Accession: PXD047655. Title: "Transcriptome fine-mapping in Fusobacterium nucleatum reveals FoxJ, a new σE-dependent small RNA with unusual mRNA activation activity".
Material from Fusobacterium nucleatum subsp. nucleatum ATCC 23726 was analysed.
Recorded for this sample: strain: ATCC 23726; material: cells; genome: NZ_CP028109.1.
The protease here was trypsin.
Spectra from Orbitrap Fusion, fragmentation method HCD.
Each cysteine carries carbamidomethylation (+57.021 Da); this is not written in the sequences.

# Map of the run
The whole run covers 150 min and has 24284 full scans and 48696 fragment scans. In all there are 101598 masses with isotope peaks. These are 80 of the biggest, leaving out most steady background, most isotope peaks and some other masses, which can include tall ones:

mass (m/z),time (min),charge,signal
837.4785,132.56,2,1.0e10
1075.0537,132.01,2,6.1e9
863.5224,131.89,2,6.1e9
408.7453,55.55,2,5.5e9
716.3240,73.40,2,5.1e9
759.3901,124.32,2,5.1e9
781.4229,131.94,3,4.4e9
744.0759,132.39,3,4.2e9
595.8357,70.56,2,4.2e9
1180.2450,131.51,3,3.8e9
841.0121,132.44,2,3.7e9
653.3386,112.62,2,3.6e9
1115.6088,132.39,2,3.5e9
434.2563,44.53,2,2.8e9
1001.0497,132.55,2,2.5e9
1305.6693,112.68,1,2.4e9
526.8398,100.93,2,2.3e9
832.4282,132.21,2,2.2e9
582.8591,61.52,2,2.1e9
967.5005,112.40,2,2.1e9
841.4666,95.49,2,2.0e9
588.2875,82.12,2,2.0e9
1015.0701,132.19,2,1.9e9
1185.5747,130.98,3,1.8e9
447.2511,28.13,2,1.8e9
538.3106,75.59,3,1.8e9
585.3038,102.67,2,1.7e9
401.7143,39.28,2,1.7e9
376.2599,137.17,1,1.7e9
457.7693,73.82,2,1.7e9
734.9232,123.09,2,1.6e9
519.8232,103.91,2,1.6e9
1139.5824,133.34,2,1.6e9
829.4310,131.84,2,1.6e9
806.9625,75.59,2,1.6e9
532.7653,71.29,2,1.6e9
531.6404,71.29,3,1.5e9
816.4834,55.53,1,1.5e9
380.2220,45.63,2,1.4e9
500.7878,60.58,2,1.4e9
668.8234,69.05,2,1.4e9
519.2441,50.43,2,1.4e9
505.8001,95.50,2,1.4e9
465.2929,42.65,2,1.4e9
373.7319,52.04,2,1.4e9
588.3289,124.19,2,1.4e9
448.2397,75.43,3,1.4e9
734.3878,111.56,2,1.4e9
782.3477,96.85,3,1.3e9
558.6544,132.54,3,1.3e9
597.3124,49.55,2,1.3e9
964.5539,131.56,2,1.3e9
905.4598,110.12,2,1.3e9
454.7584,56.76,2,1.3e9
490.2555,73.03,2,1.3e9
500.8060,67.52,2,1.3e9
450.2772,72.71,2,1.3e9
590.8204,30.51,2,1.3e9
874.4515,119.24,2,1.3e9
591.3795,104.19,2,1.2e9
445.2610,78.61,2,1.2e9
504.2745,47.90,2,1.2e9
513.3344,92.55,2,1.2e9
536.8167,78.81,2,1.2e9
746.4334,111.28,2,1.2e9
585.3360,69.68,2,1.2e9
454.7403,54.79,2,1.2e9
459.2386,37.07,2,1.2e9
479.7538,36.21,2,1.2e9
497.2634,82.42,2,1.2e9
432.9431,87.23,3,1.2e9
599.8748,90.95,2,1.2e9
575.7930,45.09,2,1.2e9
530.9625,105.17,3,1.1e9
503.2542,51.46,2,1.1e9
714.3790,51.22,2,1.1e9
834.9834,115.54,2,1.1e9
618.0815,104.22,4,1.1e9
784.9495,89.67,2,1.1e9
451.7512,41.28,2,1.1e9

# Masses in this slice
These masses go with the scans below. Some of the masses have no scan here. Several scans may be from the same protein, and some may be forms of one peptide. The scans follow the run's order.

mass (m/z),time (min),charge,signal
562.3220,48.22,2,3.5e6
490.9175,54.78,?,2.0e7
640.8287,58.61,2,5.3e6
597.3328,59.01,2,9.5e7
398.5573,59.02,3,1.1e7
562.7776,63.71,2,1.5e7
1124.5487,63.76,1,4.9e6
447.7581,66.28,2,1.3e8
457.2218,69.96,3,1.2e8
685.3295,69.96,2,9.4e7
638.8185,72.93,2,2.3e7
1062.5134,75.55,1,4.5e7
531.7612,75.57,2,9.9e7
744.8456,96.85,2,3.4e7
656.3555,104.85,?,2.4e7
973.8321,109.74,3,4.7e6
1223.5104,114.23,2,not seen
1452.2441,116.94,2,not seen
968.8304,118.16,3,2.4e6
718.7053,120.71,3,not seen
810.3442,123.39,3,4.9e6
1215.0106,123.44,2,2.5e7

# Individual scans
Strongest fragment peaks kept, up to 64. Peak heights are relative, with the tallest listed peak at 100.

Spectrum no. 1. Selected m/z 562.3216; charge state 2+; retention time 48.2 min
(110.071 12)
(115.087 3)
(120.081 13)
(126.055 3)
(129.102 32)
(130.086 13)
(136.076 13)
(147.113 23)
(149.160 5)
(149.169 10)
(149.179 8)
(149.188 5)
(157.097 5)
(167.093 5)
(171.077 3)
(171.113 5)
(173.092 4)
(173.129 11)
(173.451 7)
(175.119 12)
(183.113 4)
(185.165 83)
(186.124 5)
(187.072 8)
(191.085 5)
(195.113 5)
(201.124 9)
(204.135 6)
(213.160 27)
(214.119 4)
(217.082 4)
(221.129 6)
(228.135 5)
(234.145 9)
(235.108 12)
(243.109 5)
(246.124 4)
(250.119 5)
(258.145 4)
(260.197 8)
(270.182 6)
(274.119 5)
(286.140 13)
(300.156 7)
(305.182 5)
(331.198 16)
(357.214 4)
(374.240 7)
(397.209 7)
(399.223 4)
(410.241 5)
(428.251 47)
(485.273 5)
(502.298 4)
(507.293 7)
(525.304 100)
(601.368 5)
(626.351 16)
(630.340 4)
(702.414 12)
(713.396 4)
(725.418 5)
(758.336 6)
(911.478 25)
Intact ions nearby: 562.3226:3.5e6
Candidate: LVGEVTPPPSK 99%
Protein: 3-phosphoshikimate 1-carboxyvinyltransferase (aroA, D5REH3)
Peak labels:
147.113,y1
234.145,y2
331.198,y3
428.251,y4
525.304,y5
626.351,y6
725.418,y7
911.478,y9
213.160,b2
270.182,b3
399.223,b4
129.102,y1-H2O
130.086,y1-NH3
410.241,y4-H2O
507.293,y5-H2O
185.165,a2
157.097,VG internal
173.129,VT-CO internal
183.113,VT-H2O internal
187.072,GE internal
195.113,PP internal
201.124,VT internal
286.140,VGE internal

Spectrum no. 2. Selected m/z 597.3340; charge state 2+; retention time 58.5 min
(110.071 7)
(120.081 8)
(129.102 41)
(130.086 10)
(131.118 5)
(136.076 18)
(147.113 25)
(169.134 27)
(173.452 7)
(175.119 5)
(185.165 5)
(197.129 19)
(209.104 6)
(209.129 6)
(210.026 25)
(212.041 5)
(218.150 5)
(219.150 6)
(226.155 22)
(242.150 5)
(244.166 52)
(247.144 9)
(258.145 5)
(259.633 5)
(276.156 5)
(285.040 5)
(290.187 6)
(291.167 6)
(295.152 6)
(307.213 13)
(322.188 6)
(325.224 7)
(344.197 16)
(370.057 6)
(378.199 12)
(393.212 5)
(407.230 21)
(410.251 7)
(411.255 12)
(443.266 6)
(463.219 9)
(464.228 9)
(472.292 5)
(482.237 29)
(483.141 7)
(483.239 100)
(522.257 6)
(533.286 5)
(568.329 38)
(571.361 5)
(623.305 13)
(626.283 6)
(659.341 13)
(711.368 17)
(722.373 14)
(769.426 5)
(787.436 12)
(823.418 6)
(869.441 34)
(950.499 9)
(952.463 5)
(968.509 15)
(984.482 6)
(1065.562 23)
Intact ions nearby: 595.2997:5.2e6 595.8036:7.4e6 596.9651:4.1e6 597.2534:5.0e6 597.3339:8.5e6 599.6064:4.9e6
Candidate: KPVFVTDYPK 99%
Protein: Asparagine--tRNA ligase (asnS, Q8RH70)
Peak labels:
147.113,y1
244.166,y2
407.230,y3
522.257,y4
623.305,y5
722.373,y6
869.441,y7
968.509,y8
1065.562,y9
533.286,y9++
226.155,b2
325.224,b3
472.292,b4
571.361,b5
787.436,b7
950.499,b8
129.102,y1-H2O
130.086,y1-NH3
209.129,b2-NH3
307.213,b3-H2O
769.426,b7-H2O
344.197,PVF internal
443.266,PVFV internal
463.219,FVTD internal
659.341,PVFVTD internal
120.081,imm F
136.076,imm Y

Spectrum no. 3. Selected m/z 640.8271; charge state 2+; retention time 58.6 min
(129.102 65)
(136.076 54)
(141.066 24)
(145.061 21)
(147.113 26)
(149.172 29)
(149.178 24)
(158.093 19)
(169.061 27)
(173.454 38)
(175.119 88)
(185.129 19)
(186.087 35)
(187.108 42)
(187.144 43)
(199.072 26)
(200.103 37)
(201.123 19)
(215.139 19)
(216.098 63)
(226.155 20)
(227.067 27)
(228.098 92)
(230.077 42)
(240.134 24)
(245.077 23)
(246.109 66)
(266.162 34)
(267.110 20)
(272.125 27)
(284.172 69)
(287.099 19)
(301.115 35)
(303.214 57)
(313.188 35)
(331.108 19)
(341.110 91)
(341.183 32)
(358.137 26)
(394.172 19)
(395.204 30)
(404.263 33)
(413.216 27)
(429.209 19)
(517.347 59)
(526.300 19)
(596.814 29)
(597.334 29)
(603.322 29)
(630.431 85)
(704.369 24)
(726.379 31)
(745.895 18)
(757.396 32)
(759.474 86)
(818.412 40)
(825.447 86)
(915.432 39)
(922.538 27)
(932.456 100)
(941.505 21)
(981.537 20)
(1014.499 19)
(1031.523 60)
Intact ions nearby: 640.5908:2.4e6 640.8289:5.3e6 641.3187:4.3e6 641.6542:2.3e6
Candidate: EDNYELLTKR 99%
Protein: Asparagine--tRNA ligase (asnS, Q8RH70)
Peak labels:
175.119,y1
303.214,y2
404.263,y3
517.347,y4
630.431,y5
759.474,y6
922.538,y7
245.077,b2
158.093,y1-NH3
227.067,b2-H2O
341.110,b3-H2O
136.076,imm Y
Looks chimeric with: ANDGVVEAIEHK, charge 2, m/z 641.33; its peaks: y1 147.113, b2 186.087, y2 284.172, b3 301.115, b4 358.137, y3 413.216, y4 526.300, y5 597.334, y6 726.379, y7 825.447, y9 981.537

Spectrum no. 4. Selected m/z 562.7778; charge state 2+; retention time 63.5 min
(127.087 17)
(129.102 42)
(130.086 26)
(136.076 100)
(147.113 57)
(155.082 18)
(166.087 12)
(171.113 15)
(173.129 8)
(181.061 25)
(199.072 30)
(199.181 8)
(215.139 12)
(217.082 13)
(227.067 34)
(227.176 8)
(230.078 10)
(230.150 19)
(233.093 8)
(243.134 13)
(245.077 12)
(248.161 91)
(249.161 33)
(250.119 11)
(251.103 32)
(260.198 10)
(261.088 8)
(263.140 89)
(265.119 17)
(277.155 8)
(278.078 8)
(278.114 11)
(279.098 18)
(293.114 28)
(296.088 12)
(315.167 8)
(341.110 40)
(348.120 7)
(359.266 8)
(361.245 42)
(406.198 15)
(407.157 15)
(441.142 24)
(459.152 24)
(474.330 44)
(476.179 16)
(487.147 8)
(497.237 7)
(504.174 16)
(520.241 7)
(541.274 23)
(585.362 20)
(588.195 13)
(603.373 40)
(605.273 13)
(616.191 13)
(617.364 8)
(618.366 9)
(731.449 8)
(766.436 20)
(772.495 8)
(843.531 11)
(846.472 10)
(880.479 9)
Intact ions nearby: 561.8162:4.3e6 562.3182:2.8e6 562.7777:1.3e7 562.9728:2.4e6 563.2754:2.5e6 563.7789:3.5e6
Against scan 3, the neutral mass is about 156.10 Da lighter. Recurring here: that scan's b2. Shifted by that mass: scan 3's y2 to 147.113 (y1 here), y3 to 248.161 (y2 here), y4 to 361.245 (y3 here), y5 to 474.330 (y4 here), y6 to 603.373 (y5 here).
Candidate: EDNYELLTK 99%
Protein: Asparagine--tRNA ligase (asnS, Q8RH70)
Peak labels:
147.113,y1
248.161,y2
361.245,y3
474.330,y4
603.373,y5
766.436,y6
880.479,y7
245.077,b2
129.102,y1-H2O
130.086,y1-NH3
230.150,y2-H2O
585.362,y5-H2O
227.067,b2-H2O
341.110,b3-H2O
504.174,b4-H2O
217.082,a2
199.181,LL-CO internal
215.139,LT internal
227.176,LL internal
230.078,DN internal
243.134,EL internal
250.119,NY-CO internal
265.119,YE-CO internal
278.114,NY internal
293.114,YE internal
406.198,YEL internal
407.157,NYE internal
520.241,NYEL internal
136.076,imm Y

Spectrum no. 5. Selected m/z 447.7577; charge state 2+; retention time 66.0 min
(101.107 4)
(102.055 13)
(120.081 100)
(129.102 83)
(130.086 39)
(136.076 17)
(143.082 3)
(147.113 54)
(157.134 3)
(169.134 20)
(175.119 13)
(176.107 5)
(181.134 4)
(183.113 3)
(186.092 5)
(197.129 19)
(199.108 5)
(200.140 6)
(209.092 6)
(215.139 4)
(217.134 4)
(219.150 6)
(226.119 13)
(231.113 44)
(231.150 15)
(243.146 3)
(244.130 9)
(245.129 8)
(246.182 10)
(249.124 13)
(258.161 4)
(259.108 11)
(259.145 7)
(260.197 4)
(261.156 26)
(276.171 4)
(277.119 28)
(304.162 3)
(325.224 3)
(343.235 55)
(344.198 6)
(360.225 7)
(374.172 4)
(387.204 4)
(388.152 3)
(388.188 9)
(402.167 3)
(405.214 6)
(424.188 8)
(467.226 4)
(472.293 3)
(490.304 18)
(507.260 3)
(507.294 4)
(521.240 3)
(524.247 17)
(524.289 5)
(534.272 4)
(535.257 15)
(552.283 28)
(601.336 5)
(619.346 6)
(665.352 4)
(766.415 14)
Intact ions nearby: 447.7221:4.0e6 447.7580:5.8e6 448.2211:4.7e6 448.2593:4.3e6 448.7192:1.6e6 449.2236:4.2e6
Candidate: KFEFPVK 99%
Protein: Asparagine--tRNA ligase (asnS, Q8RH70)
Peak labels:
147.113,y1
246.182,y2
343.235,y3
490.304,y4
619.346,y5
766.415,y6
276.171,b2
405.214,b3
552.283,b4
129.102,y1-H2O
130.086,y1-NH3
325.224,y3-H2O
472.293,y4-H2O
601.336,y5-H2O
258.161,b2-H2O
259.145,b2-NH3
387.204,b3-H2O
388.188,b3-NH3
534.272,b4-H2O
535.257,b4-NH3
101.107,a1
524.289,a4
169.134,PV-CO internal
197.129,PV internal
217.134,FP-CO internal
245.129,FP internal
249.124,FE-CO internal
259.108,FE-H2O internal
277.119,FE internal
344.198,FPV internal
374.172,EFP internal
424.188,FEF internal
521.240,FEFP internal
102.055,imm E
120.081,imm F

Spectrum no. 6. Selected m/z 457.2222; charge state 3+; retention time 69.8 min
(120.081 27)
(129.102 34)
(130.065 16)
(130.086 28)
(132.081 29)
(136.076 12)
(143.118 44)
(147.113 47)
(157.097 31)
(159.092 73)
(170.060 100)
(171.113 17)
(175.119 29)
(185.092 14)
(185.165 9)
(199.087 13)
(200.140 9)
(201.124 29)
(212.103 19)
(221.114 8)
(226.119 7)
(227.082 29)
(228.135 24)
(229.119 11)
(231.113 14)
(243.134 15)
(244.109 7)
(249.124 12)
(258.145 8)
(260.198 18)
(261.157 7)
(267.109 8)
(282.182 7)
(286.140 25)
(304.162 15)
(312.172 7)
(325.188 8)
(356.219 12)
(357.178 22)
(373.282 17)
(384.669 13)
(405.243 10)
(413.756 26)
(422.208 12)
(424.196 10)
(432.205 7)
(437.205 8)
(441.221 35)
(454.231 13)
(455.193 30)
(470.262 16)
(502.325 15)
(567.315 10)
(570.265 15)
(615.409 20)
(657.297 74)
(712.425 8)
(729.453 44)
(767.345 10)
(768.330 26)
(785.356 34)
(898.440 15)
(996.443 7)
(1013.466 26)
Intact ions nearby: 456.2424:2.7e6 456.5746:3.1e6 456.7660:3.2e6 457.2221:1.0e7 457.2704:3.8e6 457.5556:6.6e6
Candidate: WGIDLQSEHER 99%
Protein: Asparagine--tRNA ligase (asnS, Q8RH70)
Peak labels:
175.119,y1
304.162,y2
441.221,y3
221.114,y3++
570.265,y4
657.297,y5
785.356,y6
898.440,y7
1013.466,y8
244.109,b2
424.196,y3-NH3
767.345,y6-H2O
768.330,y6-NH3
384.669,y6-NH3++
996.443,y8-NH3
286.140,GID internal
357.178,DLQ internal
470.262,IDLQ internal
159.092,imm W

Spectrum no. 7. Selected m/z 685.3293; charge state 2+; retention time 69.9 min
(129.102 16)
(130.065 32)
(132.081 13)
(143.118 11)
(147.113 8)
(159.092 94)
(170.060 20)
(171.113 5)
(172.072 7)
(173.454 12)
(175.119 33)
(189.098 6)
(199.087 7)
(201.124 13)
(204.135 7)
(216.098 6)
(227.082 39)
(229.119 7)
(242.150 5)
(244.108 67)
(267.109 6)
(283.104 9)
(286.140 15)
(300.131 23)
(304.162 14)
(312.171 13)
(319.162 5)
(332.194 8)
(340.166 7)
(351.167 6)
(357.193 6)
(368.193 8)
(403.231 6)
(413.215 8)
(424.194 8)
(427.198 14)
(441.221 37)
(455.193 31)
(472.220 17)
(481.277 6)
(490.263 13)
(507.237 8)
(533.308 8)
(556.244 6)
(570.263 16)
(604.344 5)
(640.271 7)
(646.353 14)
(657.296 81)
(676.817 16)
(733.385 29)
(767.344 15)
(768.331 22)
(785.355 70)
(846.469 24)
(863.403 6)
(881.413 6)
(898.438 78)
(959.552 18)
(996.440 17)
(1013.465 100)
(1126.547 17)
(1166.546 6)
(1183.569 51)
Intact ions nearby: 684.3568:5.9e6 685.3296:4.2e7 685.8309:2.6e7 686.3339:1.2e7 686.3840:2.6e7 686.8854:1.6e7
The same neutral mass as scan 6, in a different charge state and at about the same time. The peaks in common include scan 6's y1, y2, y3, y4, y5, y6, y7 and y8.
Candidate: WGIDLQSEHER 99%
Protein: Asparagine--tRNA ligase (asnS, Q8RH70)
Peak labels:
175.119,y1
304.162,y2
441.221,y3
570.263,y4
657.296,y5
785.355,y6
898.438,y7
1013.465,y8
507.237,y8++
1126.547,y9
1183.569,y10
244.108,b2
357.193,b3
472.220,b4
424.194,y3-NH3
640.271,y5-NH3
767.344,y6-H2O
768.331,y6-NH3
881.413,y7-NH3
996.440,y8-NH3
1166.546,y10-NH3
676.817,p-NH3++
143.118,GI-CO internal
171.113,GI internal
201.124,ID-CO internal
216.098,QS internal
229.119,ID internal
242.150,LQ internal
267.109,EH internal
286.140,GID internal
159.092,imm W

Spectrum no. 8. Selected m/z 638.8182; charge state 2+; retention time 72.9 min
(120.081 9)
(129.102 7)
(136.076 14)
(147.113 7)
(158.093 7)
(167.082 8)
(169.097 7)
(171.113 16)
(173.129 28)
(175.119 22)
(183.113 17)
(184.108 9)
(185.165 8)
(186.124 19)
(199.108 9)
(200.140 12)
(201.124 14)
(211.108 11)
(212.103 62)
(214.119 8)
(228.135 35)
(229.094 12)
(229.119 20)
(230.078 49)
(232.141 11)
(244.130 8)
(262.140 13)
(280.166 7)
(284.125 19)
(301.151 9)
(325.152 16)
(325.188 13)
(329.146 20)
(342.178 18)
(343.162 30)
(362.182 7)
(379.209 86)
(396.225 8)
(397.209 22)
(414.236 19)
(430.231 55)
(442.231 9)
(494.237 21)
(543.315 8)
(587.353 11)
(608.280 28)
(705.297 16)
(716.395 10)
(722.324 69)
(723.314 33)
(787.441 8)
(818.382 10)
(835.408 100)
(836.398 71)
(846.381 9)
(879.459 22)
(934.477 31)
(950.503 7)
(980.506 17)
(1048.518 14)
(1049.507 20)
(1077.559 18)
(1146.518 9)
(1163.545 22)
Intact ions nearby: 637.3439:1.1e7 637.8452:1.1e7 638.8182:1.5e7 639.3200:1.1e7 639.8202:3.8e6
Candidate: LNN[Deamidated]VLNNDFGR 70%; else LN[Deamidated]NVLNNDFGR 30%
The peaks do not settle the modification site.
Protein: Asparagine--tRNA ligase (asnS, Q8RH70)
Peak labels, assuming the first:
175.119,y1
232.141,y2
379.209,y3
494.237,y4
608.280,y5
722.324,y6
835.408,y7
934.477,y8
1049.507,y9
1163.545,y10
228.135,b2
343.162,b3
442.231,b4
158.093,y1-NH3
362.182,y3-NH3
705.297,y6-NH3
818.382,y7-NH3
1146.518,y10-NH3
211.108,b2-NH3
325.152,b3-H2O
200.140,a2
414.236,a4
229.094,NN internal
230.078,NN[Deamidated] internal
329.146,NN[Deamidated]V internal
342.178,LNN internal
120.081,imm F

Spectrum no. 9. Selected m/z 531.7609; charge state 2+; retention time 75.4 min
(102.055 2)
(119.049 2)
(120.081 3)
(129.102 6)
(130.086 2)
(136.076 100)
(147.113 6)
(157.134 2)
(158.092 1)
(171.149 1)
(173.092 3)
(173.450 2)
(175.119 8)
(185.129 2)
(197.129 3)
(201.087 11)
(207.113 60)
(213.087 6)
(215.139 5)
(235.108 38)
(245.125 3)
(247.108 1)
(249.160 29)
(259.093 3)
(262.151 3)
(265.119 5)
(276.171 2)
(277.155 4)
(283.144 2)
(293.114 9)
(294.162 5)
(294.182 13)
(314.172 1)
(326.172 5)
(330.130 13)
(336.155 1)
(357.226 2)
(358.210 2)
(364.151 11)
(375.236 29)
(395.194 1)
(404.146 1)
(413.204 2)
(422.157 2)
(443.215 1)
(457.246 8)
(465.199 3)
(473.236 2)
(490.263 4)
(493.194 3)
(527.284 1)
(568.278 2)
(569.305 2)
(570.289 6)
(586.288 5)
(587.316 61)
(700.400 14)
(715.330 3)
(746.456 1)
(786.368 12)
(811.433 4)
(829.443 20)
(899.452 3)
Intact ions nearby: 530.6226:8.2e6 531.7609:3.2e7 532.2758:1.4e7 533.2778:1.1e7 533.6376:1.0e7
Candidate: YLAEEYFK 99%
Protein: Asparagine--tRNA ligase (asnS, Q8RH70)
Peak labels:
147.113,y1
294.182,y2
457.246,y3
586.288,y4
715.330,y5
786.368,y6
899.452,y7
277.155,b2
129.102,y1-H2O
130.086,y1-NH3
276.171,y2-H2O
568.278,y4-H2O
249.160,a2
314.172,LAE internal
330.130,AEE internal
404.146,EEY-H2O internal
422.157,EEY internal
443.215,LAEE internal
493.194,AEEY internal
102.055,imm E
120.081,imm F
136.076,imm Y
Looks chimeric with: AYEIPDLSR, charge 2, m/z 532.27; its peaks: y1 175.119, b2 235.108, y2 262.151, b3 364.151, y3 375.236, y4 490.263, y5 587.316, y6 700.400, y7 829.443

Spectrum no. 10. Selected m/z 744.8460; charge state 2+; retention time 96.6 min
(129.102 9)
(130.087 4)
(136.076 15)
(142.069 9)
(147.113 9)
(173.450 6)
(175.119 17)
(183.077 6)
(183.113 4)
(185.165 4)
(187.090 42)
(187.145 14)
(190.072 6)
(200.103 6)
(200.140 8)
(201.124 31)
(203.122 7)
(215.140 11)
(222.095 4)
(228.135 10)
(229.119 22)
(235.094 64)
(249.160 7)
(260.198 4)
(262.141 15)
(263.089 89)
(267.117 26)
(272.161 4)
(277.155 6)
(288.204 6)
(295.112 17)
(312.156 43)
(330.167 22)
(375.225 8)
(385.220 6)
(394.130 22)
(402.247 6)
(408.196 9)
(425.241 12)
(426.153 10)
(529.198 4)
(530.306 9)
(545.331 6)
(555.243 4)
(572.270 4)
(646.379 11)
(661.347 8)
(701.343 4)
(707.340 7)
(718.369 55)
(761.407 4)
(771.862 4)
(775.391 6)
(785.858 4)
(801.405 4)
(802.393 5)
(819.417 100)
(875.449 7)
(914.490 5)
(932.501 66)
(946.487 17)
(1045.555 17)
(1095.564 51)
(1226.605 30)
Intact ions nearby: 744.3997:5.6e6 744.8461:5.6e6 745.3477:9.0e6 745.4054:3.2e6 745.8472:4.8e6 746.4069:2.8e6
Candidate: MMMYLTGMQNIR 99%
Protein: Asparagine--tRNA ligase (asnS, Q8RH70)
Peak labels:
175.119,y1
288.204,y2
402.247,y3
530.306,y4
661.347,y5
718.369,y6
819.417,y7
932.501,y8
1095.564,y9
1226.605,y10
263.089,b2
394.130,b3
385.220,y3-NH3
701.343,y6-NH3
801.405,y7-H2O
802.393,y7-NH3
914.490,y8-H2O
235.094,a2
187.145,LT-CO internal
200.140,NI-CO internal
215.140,LT internal
228.135,NI internal
249.160,YL-CO internal
267.117,MY-CO internal
272.161,LTG internal
277.155,YL internal
295.112,MY internal
408.196,MYL internal
426.153,MMY internal
136.076,imm Y
Looks chimeric with: DLTIVANDTGLIDK, charge 2, m/z 744.40; its peaks: y1 147.113, b2 229.119, y2 262.141, b3 330.167, y3 375.225, y5 545.331, y6 646.379, y7 761.407, y8 875.449, y9 946.487, y10 1045.555

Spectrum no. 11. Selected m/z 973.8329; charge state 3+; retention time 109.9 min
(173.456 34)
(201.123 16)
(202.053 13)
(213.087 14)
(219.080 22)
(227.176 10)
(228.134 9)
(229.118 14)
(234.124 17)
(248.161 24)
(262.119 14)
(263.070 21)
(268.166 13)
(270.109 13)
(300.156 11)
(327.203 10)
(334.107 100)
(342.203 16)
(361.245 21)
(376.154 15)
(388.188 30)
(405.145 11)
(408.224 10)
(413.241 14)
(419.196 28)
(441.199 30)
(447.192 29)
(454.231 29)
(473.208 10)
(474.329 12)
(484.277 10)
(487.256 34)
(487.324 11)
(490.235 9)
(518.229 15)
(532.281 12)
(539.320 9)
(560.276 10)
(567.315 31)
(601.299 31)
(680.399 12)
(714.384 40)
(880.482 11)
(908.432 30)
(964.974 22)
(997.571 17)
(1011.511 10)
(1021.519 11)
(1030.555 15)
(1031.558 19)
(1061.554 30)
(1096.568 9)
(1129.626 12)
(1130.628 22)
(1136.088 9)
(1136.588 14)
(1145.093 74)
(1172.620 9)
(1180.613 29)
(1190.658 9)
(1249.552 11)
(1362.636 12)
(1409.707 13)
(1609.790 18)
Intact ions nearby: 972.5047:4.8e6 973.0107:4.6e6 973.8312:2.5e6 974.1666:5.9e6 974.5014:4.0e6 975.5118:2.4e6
Against scan 4, this peptide measures about 1794.94 Da heavier. The peaks in common include scan 4's y2, y3, y4 and y7.
Candidate: AM[Oxidation]DLLAPGIGEIIGGSQREDNYELLTK 90%
Protein: Asparagine--tRNA ligase (asnS, Q8RH70)
Peak labels:
248.161,y2
361.245,y3
474.329,y4
880.482,y7
1609.790,y14
1011.511,y18++
1096.568,y20++
1145.093,y21++
1180.613,y22++
219.080,b2
334.107,b3
447.192,b4
560.276,b5
1136.088,y21-H2O++
1136.588,y21-NH3++
270.109,b3-CH4SO
567.315,b6-CH4SO
419.196,a4
532.281,a5
228.134,GIG internal
268.166,PGI internal
300.156,IGE internal
342.203,DLL internal
376.154,M[Oxidation]DL internal
413.241,DLLA internal
454.231,PGIGE internal

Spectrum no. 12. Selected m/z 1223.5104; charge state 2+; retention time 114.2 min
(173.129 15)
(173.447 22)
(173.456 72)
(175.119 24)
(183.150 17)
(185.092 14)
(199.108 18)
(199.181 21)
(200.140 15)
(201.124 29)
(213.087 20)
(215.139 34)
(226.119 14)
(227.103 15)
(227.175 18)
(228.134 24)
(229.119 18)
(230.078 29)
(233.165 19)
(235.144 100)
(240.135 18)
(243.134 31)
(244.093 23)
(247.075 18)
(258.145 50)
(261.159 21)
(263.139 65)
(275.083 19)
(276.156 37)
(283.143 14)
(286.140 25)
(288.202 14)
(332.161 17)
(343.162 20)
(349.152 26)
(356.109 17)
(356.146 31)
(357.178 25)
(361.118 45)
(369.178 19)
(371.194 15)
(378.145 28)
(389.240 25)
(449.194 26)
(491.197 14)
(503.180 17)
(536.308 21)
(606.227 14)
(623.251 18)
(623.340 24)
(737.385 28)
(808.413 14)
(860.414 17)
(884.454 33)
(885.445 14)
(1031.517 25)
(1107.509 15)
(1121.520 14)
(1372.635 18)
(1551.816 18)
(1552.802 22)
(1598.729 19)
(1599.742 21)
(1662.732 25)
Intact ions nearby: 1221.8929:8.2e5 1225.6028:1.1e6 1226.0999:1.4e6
Candidate: YVMDNCPEEM[Oxidation]EFFNSFIEK selected as M+1 99%
Protein: Asparagine--tRNA ligase (asnS, Q8RH70)
Peak labels:
276.156,y2
389.240,y3
536.308,y4
623.340,y5
737.385,y6
884.454,y7
1031.517,y8
1662.732,y13
263.139,b2
623.251,b5
258.145,y2-H2O
1372.635,y11-CH4SO
1598.729,y13-CH4SO
491.197,b4-H2O
606.227,b5-NH3
235.144,a2
349.152,FNS internal
356.146,PEE internal
361.118,MDN internal
503.180,PEEM[Oxidation] internal
1599.742,y13-CH4SO M+1

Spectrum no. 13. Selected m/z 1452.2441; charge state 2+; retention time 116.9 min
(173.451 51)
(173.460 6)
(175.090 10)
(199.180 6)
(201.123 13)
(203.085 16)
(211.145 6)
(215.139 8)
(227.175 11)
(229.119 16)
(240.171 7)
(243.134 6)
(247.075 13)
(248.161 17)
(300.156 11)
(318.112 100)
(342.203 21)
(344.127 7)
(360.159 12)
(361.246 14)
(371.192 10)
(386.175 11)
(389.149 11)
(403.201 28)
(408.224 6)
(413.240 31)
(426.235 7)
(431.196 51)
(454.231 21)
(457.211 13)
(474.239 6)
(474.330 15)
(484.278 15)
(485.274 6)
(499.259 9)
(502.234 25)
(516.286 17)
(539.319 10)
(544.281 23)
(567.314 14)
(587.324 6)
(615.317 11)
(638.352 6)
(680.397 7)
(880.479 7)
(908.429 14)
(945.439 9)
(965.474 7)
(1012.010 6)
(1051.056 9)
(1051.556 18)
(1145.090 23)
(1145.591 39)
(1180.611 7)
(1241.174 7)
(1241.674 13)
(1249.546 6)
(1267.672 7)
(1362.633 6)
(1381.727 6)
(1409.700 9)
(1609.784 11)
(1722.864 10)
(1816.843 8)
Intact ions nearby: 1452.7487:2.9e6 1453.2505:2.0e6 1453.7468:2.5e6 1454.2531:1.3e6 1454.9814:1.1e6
Against scan 11, this peptide measures about 16.00 Da lighter. Shared peaks include that scan's y2, y3, y4, y7, y14, y21++ and y22++. Shifted by that mass: scan 11's b3 to 318.112, b4 to 431.196, b5 to 544.281.
Candidate: AMDLLAPGIGEIIGGSQREDNYELLTK 90%
Protein: Asparagine--tRNA ligase (asnS, Q8RH70)
Peak labels:
248.161,y2
361.246,y3
474.330,y4
880.479,y7
1609.784,y14
1722.864,y15
1145.090,y21++
1180.611,y22++
203.085,b2
318.112,b3
431.196,b4
544.281,b5
615.317,b6
175.090,a2
403.201,a4
516.286,a5
587.324,a6
300.156,IGE internal
342.203,DLL internal
360.159,MDL internal
413.240,DLLA internal
454.231,PGIGE internal
567.314,PGIGEI internal
1145.591,y21++ M+1

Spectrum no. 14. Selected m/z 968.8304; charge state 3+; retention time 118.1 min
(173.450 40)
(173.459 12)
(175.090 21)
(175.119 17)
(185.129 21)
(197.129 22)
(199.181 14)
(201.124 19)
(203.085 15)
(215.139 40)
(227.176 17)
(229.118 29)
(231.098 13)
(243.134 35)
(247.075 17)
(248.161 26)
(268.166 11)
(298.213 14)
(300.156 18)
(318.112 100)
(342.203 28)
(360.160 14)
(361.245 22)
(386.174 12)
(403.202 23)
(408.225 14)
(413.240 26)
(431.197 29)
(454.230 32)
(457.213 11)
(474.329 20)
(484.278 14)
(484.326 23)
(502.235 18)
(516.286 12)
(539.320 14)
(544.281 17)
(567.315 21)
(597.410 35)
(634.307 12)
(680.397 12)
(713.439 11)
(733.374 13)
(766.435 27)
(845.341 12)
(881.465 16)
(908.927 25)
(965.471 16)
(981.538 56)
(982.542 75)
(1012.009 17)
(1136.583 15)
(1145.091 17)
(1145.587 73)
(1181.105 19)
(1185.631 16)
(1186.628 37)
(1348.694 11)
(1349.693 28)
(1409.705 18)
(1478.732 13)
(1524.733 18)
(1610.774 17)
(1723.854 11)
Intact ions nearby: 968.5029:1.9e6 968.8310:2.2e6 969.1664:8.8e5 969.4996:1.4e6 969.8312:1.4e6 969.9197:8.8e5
Relative to scan 13, this peptide measures about 1.00 Da heavier. Recurring here: that scan's b2, b3, b4, b5, y2, y3 and y4. Shifted by that mass, divided by the ion's charge: scan 13's y7 to 881.465, y14 to 1610.774, y15 to 1723.854, y21++ to 1145.587, y22++ to 1181.105.
Candidate: AMDLLAPGIGEIIGGSQREDN[Deamidated]YELLTK 98%
Protein: Asparagine--tRNA ligase (asnS, Q8RH70)
Peak labels:
248.161,y2
361.245,y3
474.329,y4
766.435,y6
881.465,y7
1409.705,y11
1610.774,y14
1723.854,y15
1012.009,y18++
1145.587,y21++
1181.105,y22++
203.085,b2
318.112,b3
431.197,b4
544.281,b5
1136.583,y21-H2O++
175.090,a2
403.202,a4
516.286,a5
268.166,PGI internal
298.213,LLA internal
300.156,IGE internal
342.203,DLL internal
360.160,MDL internal
413.240,DLLA internal
454.230,PGIGE internal
567.315,PGIGEI internal

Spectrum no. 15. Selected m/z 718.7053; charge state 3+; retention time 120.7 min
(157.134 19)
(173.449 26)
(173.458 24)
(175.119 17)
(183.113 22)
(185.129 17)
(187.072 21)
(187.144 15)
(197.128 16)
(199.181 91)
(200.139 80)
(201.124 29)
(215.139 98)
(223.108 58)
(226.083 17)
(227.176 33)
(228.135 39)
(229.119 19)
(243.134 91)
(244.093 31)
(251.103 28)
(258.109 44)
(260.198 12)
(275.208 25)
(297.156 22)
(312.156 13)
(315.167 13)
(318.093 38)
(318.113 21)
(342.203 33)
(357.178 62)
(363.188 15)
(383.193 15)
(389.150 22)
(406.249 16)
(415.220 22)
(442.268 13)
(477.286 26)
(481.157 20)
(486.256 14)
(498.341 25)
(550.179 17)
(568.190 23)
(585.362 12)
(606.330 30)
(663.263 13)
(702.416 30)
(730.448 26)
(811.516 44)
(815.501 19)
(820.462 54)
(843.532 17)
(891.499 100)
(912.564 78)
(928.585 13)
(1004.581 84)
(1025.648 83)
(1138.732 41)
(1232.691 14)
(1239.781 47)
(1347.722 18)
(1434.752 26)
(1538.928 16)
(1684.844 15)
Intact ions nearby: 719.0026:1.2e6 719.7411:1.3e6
Candidate: IENISYSDDIIATIEAMKK 99%
Protein: 3-phosphoshikimate 1-carboxyvinyltransferase (aroA, D5REH3)
Peak labels:
275.208,y2
406.249,y3
477.286,y4
606.330,y5
820.462,y7
891.499,y8
1004.581,y9
1232.691,y11
1347.722,y12
1434.752,y13
1684.844,y15
243.134,b2
357.178,b3
215.139,a2
297.156,NIS-H2O internal
315.167,NIS internal
318.093,SDD internal
342.203,DII internal
415.220,ATIE internal
481.157,YSDD internal

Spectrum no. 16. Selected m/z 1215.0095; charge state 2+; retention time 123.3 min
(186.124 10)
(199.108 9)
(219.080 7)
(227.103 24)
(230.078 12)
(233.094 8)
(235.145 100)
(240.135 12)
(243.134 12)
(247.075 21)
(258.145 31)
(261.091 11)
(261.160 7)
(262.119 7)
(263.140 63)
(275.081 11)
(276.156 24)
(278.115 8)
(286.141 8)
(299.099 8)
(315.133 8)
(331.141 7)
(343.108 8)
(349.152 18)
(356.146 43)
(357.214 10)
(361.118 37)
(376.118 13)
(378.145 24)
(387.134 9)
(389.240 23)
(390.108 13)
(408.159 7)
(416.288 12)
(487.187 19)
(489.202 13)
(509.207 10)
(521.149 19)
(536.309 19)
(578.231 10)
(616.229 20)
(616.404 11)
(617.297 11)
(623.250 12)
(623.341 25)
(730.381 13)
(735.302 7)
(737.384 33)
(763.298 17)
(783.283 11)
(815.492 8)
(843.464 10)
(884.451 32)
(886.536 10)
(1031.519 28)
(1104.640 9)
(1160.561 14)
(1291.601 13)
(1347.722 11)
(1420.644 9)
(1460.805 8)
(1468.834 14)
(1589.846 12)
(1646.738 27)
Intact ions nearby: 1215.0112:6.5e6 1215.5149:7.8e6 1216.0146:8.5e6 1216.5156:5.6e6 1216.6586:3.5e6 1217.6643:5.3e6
Candidate: YVMDNCPEEMEFFNSFIEK 99%
Protein: Asparagine--tRNA ligase (asnS, Q8RH70)
Peak labels:
276.156,y2
389.240,y3
536.309,y4
623.341,y5
737.384,y6
884.451,y7
1031.519,y8
1160.561,y9
1291.601,y10
1420.644,y11
1646.738,y13
263.140,b2
509.207,b4
623.250,b5
783.283,b6
258.145,y2-H2O
235.145,a2
199.108,PE-CO internal
219.080,MD-CO internal
227.103,PE internal
230.078,DN internal
233.094,EM-CO internal
243.134,IE internal
247.075,MD internal
261.091,EM internal
261.160,FI internal
262.119,FN internal
275.081,NC internal
331.141,FNS-H2O internal
349.152,FNS internal
356.146,PEE internal
361.118,MDN internal
387.134,CPE internal
390.108,DNC internal
408.159,MEF internal
487.187,PEEM internal
521.149,MDNC internal
616.229,PEEME internal
763.298,PEEMEF internal

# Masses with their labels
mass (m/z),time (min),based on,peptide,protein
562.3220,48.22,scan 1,LVGEVTPPPSK,aroA
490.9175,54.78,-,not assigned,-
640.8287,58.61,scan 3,EDNYELLTKR,asnS
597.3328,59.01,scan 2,KPVFVTDYPK,asnS
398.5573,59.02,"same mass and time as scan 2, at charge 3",KPVFVTDYPK,asnS
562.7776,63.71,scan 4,EDNYELLTK,asnS
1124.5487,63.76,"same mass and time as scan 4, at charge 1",EDNYELLTK,asnS
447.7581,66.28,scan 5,KFEFPVK,asnS
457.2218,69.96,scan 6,WGIDLQSEHER,asnS
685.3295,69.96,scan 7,WGIDLQSEHER,asnS
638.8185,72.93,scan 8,LNN[Deamidated]VLNNDFGR (site uncertain),asnS
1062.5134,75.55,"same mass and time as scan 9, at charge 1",YLAEEYFK,asnS
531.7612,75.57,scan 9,YLAEEYFK,asnS
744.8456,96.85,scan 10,MMMYLTGMQNIR,asnS
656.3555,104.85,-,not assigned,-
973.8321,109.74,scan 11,AM[Oxidation]DLLAPGIGEIIGGSQREDNYELLTK,asnS
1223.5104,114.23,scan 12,YVMDNCPEEM[Oxidation]EFFNSFIEK selected as M+1,asnS
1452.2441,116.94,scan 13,AMDLLAPGIGEIIGGSQREDNYELLTK,asnS
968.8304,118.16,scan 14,AMDLLAPGIGEIIGGSQREDN[Deamidated]YELLTK,asnS
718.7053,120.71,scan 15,IENISYSDDIIATIEAMKK,aroA
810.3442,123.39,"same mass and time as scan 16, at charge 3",YVMDNCPEEMEFFNSFIEK,asnS
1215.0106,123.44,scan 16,YVMDNCPEEMEFFNSFIEK,asnS

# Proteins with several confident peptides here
- Scans 1 and 15: 2 peptides of 3-phosphoshikimate 1-carboxyvinyltransferase (aroA, D5REH3). These scans cover residues 14-24 and 43-61 of its 423 residues.
- Scans 2, 3, 4, 5, 6, 7, 8, 9, 10, 11, 12, 13, 14 and 16: 10 peptides of Asparagine--tRNA ligase (asnS, Q8RH70). These scans cover residues 271-289, 295-305, 321-356, 374-401 and 436-447 of its 461 residues.